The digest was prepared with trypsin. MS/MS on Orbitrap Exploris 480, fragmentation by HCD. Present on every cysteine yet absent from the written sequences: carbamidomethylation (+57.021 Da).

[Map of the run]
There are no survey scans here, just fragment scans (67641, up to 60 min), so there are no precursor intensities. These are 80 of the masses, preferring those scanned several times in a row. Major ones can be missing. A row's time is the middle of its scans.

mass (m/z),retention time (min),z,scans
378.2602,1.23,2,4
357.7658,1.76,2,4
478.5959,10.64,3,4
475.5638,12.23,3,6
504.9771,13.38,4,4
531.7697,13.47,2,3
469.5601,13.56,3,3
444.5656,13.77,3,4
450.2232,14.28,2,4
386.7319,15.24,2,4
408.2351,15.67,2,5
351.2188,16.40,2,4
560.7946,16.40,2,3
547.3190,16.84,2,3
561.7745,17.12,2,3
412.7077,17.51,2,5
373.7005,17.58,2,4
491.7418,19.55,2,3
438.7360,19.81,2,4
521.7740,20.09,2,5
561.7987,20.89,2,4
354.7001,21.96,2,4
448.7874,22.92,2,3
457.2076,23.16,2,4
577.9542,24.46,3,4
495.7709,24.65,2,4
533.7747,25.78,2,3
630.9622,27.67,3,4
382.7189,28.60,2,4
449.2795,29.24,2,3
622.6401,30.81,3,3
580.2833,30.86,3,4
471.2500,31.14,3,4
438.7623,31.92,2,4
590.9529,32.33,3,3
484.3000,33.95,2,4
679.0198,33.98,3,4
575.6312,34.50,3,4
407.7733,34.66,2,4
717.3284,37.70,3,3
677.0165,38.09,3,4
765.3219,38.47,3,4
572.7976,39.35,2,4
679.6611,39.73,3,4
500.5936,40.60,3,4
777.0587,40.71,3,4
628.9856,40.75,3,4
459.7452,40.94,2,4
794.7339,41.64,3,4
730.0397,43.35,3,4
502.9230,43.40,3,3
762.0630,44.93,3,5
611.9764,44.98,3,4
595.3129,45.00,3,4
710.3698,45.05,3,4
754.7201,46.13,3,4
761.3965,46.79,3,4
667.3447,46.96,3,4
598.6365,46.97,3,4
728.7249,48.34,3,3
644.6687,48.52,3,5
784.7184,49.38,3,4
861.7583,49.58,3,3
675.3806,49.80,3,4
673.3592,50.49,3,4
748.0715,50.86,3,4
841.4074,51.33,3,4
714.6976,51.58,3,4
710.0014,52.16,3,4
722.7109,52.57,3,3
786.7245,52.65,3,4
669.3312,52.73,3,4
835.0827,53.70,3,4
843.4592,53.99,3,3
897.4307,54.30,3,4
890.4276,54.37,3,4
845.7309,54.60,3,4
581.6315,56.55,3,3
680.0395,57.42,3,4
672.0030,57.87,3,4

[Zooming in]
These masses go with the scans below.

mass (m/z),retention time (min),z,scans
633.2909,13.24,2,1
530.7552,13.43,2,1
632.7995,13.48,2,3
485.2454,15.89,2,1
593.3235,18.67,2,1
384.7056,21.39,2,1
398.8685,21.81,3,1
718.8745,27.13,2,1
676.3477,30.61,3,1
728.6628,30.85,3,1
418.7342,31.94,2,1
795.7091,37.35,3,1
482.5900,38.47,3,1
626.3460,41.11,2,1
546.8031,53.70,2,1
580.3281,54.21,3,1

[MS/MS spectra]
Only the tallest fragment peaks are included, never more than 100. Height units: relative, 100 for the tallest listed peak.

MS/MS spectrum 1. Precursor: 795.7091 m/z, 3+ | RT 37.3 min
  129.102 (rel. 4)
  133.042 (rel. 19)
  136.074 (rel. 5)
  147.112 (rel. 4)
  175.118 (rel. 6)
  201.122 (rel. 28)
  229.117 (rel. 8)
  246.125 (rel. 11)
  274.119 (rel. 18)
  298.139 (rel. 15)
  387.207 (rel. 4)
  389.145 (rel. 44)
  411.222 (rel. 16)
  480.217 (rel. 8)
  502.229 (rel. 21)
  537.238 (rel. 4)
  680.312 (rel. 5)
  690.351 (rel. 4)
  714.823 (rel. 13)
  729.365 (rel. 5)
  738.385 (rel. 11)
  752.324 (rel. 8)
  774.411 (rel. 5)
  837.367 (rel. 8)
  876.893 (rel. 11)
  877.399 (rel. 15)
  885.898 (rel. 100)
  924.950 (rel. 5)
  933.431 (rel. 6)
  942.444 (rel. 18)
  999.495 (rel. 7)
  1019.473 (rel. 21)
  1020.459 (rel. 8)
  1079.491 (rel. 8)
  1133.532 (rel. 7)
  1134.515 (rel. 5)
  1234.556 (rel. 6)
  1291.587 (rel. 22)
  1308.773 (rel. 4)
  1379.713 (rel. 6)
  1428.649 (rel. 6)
Match: DICLIPSSAHGTNPATANMAGMR [99%]
Peak assignments:
- imm C(cam), 133.042
- y1+, 175.118
- a2+, 201.122
- b2+, 229.117
- internal IC-CO, 246.125
- internal IC, 274.119
- internal ICL, 387.207
- b3+, 389.145
- internal PSSAH, 480.217
- b4+, 502.229
- internal PSSAHG, 537.238
- y14++, 714.823
- y17++, 837.367
- y18-H2O++, 876.893
- y18-NH3++, 877.399
- y18++, 885.898
- y19-H2O++, 933.431
- y19++, 942.444
- y10+, 1019.473
- y11+, 1133.532
- y12+, 1234.556
- y13+, 1291.587
- y14+, 1428.649

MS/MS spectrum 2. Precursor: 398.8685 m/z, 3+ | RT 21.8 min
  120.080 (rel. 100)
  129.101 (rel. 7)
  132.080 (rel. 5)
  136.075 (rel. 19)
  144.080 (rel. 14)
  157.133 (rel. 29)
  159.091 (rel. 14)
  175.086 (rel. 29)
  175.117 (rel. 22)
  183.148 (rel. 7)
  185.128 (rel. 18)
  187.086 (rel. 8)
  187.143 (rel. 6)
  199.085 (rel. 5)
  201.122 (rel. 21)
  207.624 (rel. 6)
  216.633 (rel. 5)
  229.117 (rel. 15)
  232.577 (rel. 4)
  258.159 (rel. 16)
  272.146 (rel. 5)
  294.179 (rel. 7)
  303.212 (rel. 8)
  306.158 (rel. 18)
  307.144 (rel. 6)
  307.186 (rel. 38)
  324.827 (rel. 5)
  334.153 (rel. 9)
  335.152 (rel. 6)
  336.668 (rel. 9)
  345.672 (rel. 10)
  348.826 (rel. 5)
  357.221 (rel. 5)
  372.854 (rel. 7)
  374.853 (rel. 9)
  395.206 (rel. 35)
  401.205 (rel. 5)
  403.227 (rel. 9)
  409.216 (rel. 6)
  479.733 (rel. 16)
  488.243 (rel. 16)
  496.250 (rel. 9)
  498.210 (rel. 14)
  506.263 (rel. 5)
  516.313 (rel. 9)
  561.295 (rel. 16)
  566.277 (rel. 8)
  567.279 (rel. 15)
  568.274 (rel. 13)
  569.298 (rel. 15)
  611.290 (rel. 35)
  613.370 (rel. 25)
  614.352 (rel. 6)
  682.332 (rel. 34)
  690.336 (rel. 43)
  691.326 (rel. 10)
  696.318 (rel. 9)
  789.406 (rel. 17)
Match: none found

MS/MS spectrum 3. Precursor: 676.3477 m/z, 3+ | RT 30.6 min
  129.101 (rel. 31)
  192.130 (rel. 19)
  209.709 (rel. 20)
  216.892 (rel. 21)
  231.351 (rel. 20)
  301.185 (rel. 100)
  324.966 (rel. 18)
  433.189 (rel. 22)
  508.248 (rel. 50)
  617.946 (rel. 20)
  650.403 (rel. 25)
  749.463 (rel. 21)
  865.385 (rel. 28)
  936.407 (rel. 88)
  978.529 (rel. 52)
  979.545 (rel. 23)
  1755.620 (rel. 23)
Match: HGEAIGQGDALNDVVLHPGK [90%]
Peak assignments:
- y1-H2O+, 129.101
- y3+, 301.185
- b9++, 433.189
- b5+, 508.248
- y6+, 650.403
- y7+, 749.463
- b9+, 865.385
- b10+, 936.407
- y9+, 978.529

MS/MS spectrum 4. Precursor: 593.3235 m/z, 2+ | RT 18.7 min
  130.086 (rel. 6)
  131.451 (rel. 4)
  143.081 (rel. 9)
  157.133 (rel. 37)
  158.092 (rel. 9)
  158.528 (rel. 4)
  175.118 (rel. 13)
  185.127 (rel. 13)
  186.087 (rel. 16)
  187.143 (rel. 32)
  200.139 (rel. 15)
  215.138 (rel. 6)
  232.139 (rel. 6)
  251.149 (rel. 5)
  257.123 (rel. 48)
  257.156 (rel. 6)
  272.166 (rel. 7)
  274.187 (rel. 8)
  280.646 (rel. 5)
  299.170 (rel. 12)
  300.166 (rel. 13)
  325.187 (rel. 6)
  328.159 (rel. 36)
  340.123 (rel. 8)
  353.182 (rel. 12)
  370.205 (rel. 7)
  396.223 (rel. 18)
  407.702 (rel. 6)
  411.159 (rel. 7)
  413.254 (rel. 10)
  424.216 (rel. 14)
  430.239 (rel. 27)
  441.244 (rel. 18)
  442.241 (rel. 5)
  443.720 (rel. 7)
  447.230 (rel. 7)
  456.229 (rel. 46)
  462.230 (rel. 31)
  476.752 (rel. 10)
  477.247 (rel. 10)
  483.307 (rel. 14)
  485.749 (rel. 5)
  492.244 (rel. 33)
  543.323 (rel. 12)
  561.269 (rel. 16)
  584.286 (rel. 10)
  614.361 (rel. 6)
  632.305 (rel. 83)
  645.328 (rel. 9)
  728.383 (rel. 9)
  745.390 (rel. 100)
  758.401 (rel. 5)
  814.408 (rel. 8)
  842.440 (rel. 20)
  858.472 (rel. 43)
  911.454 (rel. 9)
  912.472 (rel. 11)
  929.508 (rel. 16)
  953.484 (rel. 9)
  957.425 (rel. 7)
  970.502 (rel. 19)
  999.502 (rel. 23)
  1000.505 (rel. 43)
Match: AANALIANNTGR [90%]
Peak assignments:
- b2+, 143.081
- internal AL-CO, 157.133
- y1-NH3+, 158.092
- y1+, 175.118
- internal AL, 185.127
- internal AN, 186.087
- y2+, 232.139
- b3+, 257.123
- internal NAL, 299.170
- a4+, 300.166
- b4+, 328.159
- internal ANAL, 370.205
- b5-NH3+, 424.216
- b5+, 441.244
- y4+, 447.230
- y5+, 561.269
- y6+, 632.305
- y7+, 745.390
- y8+, 858.472
- y9+, 929.508

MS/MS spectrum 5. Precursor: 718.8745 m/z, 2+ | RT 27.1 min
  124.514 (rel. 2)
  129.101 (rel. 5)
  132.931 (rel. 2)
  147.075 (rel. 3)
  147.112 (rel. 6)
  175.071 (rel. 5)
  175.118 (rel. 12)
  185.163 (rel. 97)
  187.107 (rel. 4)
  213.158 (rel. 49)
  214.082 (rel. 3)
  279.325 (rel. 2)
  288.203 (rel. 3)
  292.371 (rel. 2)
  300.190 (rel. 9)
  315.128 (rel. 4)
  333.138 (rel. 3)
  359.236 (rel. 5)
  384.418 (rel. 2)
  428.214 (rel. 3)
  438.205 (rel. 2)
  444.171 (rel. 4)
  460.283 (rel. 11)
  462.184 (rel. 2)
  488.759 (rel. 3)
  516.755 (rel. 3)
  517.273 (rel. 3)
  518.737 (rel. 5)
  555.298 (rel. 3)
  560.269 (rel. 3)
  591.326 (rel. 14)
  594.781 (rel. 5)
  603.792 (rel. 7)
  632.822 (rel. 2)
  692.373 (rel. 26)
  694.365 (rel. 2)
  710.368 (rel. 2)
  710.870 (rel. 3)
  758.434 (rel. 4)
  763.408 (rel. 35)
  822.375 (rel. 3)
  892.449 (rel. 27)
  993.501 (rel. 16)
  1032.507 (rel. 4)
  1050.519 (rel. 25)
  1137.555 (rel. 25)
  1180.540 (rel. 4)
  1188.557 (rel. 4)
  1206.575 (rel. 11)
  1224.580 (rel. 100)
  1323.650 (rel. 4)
Match: LVSSGTEATMTAIR [99%]
Peak assignments:
- internal SS-CO, 147.075
- internal SS, 175.071
- y1+, 175.118
- a2+, 185.163
- internal VS, 187.107
- b2+, 213.158
- y2+, 288.203
- b3+, 300.190
- internal SSGT, 333.138
- y3+, 359.236
- y4+, 460.283
- y10-H2O++, 516.755
- y11-H2O++, 560.269
- y5+, 591.326
- y12-H2O++, 603.792
- y6+, 692.373
- y7+, 763.408
- y8+, 892.449
- y9+, 993.501
- y10-H2O+, 1032.507
- y10+, 1050.519
- y11+, 1137.555
- y12-H2O+, 1206.575
- y12+, 1224.580
- y13+, 1323.650

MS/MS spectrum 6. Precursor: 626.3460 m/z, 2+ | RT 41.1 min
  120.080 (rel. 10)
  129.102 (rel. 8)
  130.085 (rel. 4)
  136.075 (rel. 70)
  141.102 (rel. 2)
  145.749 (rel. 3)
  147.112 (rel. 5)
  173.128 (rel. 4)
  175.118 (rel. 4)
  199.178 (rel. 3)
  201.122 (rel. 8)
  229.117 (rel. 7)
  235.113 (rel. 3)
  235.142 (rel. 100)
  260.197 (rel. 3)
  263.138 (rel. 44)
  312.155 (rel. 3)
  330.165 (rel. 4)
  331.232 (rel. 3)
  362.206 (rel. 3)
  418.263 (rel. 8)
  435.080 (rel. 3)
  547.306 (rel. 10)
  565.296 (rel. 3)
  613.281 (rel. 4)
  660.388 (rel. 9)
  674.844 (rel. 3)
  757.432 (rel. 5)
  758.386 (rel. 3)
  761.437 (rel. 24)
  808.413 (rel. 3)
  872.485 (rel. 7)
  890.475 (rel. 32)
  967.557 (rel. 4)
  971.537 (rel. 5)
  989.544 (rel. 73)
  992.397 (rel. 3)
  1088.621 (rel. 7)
Match: YVVETIESALK [99%]
Peak assignments:
- y1-H2O+, 129.102
- y1-NH3+, 130.085
- imm Y, 136.075
- y1+, 147.112
- internal VE-CO, 201.122
- internal VE, 229.117
- a2+, 235.142
- y2+, 260.197
- b2+, 263.138
- internal VET-H2O, 312.155
- internal VET, 330.165
- y3+, 331.232
- b3+, 362.206
- y4+, 418.263
- y5+, 547.306
- y6+, 660.388
- y7+, 761.437
- y8+, 890.475
- y9-H2O+, 971.537
- y9+, 989.544
- y10+, 1088.621

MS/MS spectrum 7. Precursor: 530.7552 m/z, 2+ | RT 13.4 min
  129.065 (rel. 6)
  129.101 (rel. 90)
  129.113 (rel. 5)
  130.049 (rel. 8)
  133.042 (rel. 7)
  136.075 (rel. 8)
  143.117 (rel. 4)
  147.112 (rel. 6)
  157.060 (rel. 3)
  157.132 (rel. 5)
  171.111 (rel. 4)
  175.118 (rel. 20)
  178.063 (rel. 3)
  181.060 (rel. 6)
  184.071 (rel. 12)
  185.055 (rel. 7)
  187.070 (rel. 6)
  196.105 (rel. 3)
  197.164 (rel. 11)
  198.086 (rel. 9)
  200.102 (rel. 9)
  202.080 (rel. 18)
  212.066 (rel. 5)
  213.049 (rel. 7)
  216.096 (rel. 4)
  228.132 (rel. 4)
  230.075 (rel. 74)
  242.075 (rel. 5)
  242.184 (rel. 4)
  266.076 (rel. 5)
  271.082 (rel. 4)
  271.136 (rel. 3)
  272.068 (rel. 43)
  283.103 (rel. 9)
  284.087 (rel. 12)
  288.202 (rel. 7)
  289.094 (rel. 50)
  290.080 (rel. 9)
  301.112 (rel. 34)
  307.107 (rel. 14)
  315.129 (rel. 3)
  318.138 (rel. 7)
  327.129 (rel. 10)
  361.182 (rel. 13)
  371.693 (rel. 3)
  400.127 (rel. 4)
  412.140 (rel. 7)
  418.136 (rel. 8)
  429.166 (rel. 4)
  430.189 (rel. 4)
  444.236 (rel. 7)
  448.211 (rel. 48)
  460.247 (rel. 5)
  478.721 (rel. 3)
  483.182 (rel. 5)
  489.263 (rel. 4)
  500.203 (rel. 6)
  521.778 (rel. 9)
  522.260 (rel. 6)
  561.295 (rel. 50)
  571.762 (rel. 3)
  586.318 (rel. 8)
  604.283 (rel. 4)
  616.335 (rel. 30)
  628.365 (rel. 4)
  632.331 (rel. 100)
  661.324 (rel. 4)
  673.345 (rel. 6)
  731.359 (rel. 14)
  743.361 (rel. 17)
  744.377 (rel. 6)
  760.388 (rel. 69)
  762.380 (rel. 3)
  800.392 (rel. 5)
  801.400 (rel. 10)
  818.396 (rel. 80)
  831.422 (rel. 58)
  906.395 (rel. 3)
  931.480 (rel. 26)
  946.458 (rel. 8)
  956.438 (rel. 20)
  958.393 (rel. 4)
Match: NDAQALSGQ(deam)R [98%]
Peak assignments:
- imm R, 129.113
- y1+, 175.118
- internal DA, 187.070
- internal AQ, 200.102
- a2+, 202.080
- b2-H2O+, 212.066
- b2-NH3+, 213.049
- b2+, 230.075
- internal AQA, 271.136
- b3-H2O+, 283.103
- b3-NH3+, 284.087
- b3+, 301.112
- internal DAQ, 315.129
- y3+, 361.182
- y7-H2O++, 371.693
- b4-NH3+, 412.140
- b4+, 429.166
- y4+, 448.211
- b5-NH3+, 483.182
- b5+, 500.203
- y5+, 561.295
- y6+, 632.331
- y7-NH3+, 743.361
- y7+, 760.388
- y8+, 831.422
- y9+, 946.458

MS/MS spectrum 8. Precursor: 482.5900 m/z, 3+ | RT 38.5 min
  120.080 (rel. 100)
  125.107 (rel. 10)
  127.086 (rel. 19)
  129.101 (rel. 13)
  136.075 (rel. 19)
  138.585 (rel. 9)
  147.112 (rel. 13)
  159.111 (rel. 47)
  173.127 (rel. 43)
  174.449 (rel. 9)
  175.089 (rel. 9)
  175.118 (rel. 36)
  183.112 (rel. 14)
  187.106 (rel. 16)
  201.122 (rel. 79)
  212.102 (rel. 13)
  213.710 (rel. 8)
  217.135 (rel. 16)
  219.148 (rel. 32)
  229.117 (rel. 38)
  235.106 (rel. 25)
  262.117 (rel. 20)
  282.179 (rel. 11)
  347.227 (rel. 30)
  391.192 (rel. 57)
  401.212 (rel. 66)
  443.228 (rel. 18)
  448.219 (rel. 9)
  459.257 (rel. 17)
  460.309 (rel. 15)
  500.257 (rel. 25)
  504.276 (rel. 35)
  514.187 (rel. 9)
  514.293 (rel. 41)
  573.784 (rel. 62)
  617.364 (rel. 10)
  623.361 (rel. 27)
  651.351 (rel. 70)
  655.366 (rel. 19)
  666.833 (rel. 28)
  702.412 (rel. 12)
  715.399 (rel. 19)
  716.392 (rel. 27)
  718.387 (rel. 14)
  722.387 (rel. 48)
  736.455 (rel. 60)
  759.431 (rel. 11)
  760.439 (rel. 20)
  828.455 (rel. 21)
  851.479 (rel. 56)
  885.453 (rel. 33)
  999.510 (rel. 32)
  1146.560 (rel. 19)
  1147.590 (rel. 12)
Match: LSVFNYAHLPER [99%]
Peak assignments:
- imm F, 120.080
- imm Y, 136.075
- internal SV-CO, 159.111
- a2+, 173.127
- y1+, 175.118
- b2-H2O+, 183.112
- internal SV, 187.106
- b2+, 201.122
- internal YA, 235.106
- internal FN, 262.117
- b3-H2O+, 282.179
- y3+, 401.212
- y7++, 443.228
- internal SVFN, 448.219
- y8++, 500.257
- y4+, 514.293
- y9++, 573.784
- y5+, 651.351
- y11++, 666.833
- y6+, 722.387
- y7+, 885.453
- y9+, 1146.560

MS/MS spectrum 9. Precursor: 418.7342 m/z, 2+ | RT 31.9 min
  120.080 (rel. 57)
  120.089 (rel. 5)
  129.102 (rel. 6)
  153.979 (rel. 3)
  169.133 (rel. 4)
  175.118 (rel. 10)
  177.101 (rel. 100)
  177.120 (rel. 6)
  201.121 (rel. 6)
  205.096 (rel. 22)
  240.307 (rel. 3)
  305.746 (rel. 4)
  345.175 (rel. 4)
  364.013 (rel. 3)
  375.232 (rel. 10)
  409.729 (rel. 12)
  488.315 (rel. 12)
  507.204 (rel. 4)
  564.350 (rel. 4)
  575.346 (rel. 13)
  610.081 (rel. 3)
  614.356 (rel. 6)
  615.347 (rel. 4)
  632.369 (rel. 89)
Match: GFGSLSLR [90%]
Peak assignments:
- imm F, 120.080
- y1+, 175.118
- a2+, 177.101
- internal SL, 201.121
- b2+, 205.096
- internal GSLS, 345.175
- y3+, 375.232
- parent-H2O++, 409.729
- y4+, 488.315
- y5+, 575.346
- y6-H2O+, 614.356
- y6-NH3+, 615.347
- y6+, 632.369

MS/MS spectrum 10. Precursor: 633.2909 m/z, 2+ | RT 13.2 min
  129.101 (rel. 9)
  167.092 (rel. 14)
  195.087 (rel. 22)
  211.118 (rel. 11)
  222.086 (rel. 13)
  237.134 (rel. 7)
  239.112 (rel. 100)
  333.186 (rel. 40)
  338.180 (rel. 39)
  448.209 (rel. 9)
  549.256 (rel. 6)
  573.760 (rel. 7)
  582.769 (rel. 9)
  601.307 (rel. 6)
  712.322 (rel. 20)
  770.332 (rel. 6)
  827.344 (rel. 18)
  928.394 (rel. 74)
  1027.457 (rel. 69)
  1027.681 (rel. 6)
Match: THVTDYTN(deam)ASR [99%]
Peak assignments:
- a2+, 211.118
- internal HV, 237.134
- b2+, 239.112
- y3+, 333.186
- b3+, 338.180
- y4+, 448.209
- y5+, 549.256
- y10-H2O++, 573.760
- y10++, 582.769
- y6+, 712.322
- y7+, 827.344
- y8+, 928.394
- y9+, 1027.457

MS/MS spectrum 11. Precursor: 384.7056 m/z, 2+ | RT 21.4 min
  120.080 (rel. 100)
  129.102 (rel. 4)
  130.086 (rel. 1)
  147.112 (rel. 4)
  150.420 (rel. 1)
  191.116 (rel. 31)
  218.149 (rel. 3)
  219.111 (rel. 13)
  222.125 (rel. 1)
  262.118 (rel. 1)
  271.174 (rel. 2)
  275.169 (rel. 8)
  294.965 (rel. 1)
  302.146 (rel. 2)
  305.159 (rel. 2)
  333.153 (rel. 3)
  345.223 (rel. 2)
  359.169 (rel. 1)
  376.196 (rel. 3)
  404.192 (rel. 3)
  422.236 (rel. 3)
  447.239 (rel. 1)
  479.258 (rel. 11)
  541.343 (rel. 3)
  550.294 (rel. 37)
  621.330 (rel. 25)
Match: FAAGFGAK [99%]
Peak assignments:
- imm F, 120.080
- y1-H2O+, 129.102
- y1-NH3+, 130.086
- y1+, 147.112
- a2+, 191.116
- y2+, 218.149
- b2+, 219.111
- internal GFG, 262.118
- y3+, 275.169
- internal AGFG, 333.153
- y4+, 422.236
- y5+, 479.258
- y6+, 550.294
- y7+, 621.330

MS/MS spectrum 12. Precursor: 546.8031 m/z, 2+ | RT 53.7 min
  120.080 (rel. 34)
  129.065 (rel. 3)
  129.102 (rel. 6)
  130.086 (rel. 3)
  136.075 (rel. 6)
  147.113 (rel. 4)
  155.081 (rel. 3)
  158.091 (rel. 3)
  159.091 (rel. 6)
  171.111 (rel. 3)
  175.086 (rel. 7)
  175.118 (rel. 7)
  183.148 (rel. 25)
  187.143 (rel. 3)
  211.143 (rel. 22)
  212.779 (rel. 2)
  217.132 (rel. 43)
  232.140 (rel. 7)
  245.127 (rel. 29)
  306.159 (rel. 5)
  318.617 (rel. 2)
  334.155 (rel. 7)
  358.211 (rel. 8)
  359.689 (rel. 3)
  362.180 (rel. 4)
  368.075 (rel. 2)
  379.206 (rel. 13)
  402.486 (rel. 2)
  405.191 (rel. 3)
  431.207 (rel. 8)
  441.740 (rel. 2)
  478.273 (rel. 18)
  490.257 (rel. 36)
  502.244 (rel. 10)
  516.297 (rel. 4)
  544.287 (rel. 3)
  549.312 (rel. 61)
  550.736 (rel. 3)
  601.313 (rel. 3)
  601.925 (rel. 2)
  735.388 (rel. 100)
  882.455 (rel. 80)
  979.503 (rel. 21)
Match: LPFWAVFGR [99%]
Peak assignments:
- imm F, 120.080
- y1-NH3+, 158.091
- imm W, 159.091
- internal AV, 171.111
- y1+, 175.118
- a2+, 183.148
- b2+, 211.143
- internal PF-CO, 217.132
- y2+, 232.140
- internal PF, 245.127
- internal FW-CO, 306.159
- internal FW, 334.155
- b3+, 358.211
- y6-NH3++, 359.689
- y3-NH3+, 362.180
- y3+, 379.206
- internal FWA, 405.191
- internal PFW, 431.207
- y4+, 478.273
- y8++, 490.257
- internal PFWA, 502.244
- a4+, 516.297
- b4+, 544.287
- y5+, 549.312
- internal PFWAV, 601.313
- y6+, 735.388
- y7+, 882.455
- y8+, 979.503

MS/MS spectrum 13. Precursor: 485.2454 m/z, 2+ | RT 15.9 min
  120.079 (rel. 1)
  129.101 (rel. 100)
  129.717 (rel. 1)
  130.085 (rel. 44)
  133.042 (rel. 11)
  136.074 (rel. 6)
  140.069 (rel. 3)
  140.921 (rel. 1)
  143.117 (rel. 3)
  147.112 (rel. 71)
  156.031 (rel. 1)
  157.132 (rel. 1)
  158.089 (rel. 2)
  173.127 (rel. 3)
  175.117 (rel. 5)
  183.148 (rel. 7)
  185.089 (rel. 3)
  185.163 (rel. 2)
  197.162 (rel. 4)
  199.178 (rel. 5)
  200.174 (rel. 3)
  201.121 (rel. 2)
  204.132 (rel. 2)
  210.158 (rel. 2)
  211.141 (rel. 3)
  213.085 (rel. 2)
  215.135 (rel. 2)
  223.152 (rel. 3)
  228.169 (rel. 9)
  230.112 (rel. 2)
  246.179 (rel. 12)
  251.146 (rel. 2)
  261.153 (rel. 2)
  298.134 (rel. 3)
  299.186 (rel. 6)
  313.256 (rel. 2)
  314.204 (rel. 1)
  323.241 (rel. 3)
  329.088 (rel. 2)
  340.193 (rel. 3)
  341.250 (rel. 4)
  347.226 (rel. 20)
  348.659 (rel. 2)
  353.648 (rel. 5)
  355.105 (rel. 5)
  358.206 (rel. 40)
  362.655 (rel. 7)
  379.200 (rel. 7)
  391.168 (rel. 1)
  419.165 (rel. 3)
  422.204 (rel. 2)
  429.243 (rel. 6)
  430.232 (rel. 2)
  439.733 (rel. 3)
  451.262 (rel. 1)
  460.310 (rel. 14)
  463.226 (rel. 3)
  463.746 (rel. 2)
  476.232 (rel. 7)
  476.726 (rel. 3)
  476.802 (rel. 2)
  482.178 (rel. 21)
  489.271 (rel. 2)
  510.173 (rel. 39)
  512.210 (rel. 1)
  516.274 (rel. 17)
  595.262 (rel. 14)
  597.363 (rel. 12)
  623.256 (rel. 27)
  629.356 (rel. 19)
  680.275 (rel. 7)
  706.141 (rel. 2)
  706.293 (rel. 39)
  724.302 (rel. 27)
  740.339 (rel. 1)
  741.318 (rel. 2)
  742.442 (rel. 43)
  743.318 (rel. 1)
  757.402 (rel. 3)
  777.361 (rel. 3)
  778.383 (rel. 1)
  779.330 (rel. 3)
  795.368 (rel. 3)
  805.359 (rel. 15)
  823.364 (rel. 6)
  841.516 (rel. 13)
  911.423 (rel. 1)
Match: (pyro)-QTCHITVK [99%]
Peak assignments:
- y1-H2O+, 129.101
- y1-NH3+, 130.085
- imm C(cam), 133.042
- y1+, 147.112
- internal TV-CO, 173.127
- a2+, 185.089
- internal TV, 201.121
- b2+, 213.085
- internal IT, 215.135
- internal HI-CO, 223.152
- y2+, 246.179
- internal HI, 251.146
- y5++, 299.186
- internal ITV, 314.204
- y3+, 347.226
- b6-H2O++, 353.648
- b3-H2O+, 355.105
- b6++, 362.655
- y6++, 379.200
- internal HITV, 451.262
- y4+, 460.310
- parent-H2O++, 476.232
- parent-NH3++, 476.726
- a4+, 482.178
- b4+, 510.173
- a5+, 595.262
- y5+, 597.363
- b5+, 623.256
- b6-H2O+, 706.293
- b6+, 724.302
- y6+, 757.402
- b7-H2O+, 805.359
- b7+, 823.364
Likely co-fragmented peptide: KVIISAPGGK (2+), giving y2+ 204.132, b2+ 228.169, y3+ 261.153, b3+ 341.250, y4+ 358.206, y5+ 429.243, y6+ 516.274, y7+ 629.356, y8+ 742.442

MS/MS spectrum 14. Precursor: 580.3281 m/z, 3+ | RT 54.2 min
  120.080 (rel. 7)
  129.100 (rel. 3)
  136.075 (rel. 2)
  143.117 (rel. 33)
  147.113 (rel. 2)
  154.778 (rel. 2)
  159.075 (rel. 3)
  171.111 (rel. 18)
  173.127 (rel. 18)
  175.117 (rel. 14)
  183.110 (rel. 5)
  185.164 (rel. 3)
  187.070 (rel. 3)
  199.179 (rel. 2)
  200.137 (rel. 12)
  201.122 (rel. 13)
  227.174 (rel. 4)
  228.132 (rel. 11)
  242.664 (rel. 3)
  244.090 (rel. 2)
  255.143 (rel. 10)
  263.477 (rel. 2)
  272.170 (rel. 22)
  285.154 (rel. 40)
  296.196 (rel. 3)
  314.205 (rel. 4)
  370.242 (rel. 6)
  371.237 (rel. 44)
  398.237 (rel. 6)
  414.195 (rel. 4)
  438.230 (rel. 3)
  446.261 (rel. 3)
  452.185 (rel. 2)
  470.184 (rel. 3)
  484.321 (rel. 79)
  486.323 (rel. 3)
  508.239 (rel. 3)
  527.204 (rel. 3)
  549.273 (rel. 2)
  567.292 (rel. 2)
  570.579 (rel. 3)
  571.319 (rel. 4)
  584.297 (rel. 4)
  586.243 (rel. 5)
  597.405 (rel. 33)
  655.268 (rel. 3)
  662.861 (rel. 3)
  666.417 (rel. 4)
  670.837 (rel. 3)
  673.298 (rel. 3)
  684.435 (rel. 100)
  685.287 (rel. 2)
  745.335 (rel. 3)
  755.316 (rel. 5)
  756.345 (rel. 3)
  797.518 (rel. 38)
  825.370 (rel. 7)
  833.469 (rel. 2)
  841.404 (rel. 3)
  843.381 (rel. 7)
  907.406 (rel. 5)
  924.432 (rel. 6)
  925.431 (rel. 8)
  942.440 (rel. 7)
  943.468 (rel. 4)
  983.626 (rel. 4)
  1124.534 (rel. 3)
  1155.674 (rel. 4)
Match: GINLGEGDSVISLIVPR [99%]
Peak assignments:
- a2+, 143.117
- internal GE-CO, 159.075
- b2+, 171.111
- internal IS-CO, 173.127
- y1+, 175.117
- internal IS-H2O, 183.110
- internal GE, 187.070
- internal LI-CO, 199.179
- internal IN-CO, 200.137
- internal IS, 201.122
- internal LI, 227.174
- internal IN, 228.132
- y4++, 242.664
- internal GEG, 244.090
- y2-NH3+, 255.143
- y2+, 272.170
- b3+, 285.154
- internal ISL-H2O, 296.196
- internal ISL, 314.205
- a4+, 370.242
- y3+, 371.237
- b4+, 398.237
- internal NLGE, 414.195
- b5-NH3+, 438.230
- y4+, 484.321
- b6+, 584.297
- y5+, 597.405
- y6+, 684.435
- b8+, 756.345
- y7+, 797.518
- b9-H2O+, 825.370
- b9+, 843.381
- b10-H2O+, 924.432
- b10+, 942.440
- y9+, 983.626
- y11+, 1155.674

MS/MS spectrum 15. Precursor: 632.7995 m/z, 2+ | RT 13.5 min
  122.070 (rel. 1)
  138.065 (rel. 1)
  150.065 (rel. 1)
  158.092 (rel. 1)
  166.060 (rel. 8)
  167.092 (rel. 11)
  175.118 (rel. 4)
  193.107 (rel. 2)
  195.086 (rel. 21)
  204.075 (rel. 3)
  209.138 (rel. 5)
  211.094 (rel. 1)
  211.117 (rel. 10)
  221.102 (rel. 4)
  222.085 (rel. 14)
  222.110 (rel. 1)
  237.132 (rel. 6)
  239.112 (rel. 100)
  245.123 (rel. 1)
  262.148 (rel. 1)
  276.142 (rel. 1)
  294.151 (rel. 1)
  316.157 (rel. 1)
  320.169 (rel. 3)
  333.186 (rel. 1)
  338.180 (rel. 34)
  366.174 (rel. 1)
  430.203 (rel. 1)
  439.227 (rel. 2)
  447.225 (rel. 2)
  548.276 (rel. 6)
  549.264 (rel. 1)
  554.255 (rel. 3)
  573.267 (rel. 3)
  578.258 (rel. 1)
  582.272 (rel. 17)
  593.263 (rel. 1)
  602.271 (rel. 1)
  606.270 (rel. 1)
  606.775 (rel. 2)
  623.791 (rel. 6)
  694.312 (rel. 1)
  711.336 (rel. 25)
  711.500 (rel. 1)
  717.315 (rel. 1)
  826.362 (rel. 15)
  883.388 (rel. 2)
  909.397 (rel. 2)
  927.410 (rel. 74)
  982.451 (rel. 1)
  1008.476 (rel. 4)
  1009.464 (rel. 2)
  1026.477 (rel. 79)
Relative to scan 10, this peptide measures about 0.98 Da lighter. The peaks in common include that scan's b2+, b3+ and y3+. Moved by the same mass: that scan's y4+ to 447.225, y5+ to 548.276, y6+ to 711.336, y7+ to 826.362, y8+ to 927.410.
Match: THVTDYTNASR [99%]
Peak assignments:
- y1-NH3+, 158.092
- y1+, 175.118
- internal HV-CO, 209.138
- a2+, 211.117
- b2-H2O+, 221.102
- internal HV, 237.132
- b2+, 239.112
- y2-NH3+, 245.123
- y2+, 262.148
- y3-NH3+, 316.157
- b3-H2O+, 320.169
- y3+, 333.186
- b3+, 338.180
- y4-NH3+, 430.203
- b4+, 439.227
- y4+, 447.225
- y5+, 548.276
- b5+, 554.255
- y10-H2O++, 573.267
- y10++, 582.272
- parent-H2O++, 623.791
- y6-NH3+, 694.312
- y6+, 711.336
- b6+, 717.315
- y7+, 826.362
- y8-H2O+, 909.397
- y8+, 927.410
- y9-H2O+, 1008.476
- y9+, 1026.477

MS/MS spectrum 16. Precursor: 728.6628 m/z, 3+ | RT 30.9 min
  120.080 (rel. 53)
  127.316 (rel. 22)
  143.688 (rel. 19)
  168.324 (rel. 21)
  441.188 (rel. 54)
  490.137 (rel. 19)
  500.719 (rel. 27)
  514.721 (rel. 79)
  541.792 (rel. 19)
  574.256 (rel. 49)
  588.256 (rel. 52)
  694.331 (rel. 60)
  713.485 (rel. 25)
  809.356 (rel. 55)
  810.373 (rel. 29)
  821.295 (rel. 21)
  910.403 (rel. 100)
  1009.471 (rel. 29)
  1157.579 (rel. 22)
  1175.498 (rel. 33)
Match: IFHADHCFFVTN(deam)GTSTSNK [90%]
Peak assignments:
- imm F, 120.080
- b7++, 441.188
- b8++, 514.721
- b9++, 588.256
- y7+, 694.331
- y8+, 809.356
- y9+, 910.403
- y10+, 1009.471
- b9+, 1175.498

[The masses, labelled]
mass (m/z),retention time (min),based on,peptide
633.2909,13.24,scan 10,THVTDYTN(deam)ASR
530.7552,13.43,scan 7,NDAQALSGQ(deam)R
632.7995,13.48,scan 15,THVTDYTNASR
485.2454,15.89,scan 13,(pyro)-QTCHITVK
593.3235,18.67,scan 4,AANALIANNTGR
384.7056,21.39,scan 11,FAAGFGAK
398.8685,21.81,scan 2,no label
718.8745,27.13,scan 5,LVSSGTEATMTAIR
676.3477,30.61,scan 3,HGEAIGQGDALNDVVLHPGK
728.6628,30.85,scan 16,IFHADHCFFVTN(deam)GTSTSNK
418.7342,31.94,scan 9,GFGSLSLR
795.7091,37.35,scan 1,DICLIPSSAHGTNPATANMAGMR
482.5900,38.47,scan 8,LSVFNYAHLPER
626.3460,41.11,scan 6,YVVETIESALK
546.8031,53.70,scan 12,LPFWAVFGR
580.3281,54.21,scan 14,GINLGEGDSVISLIVPR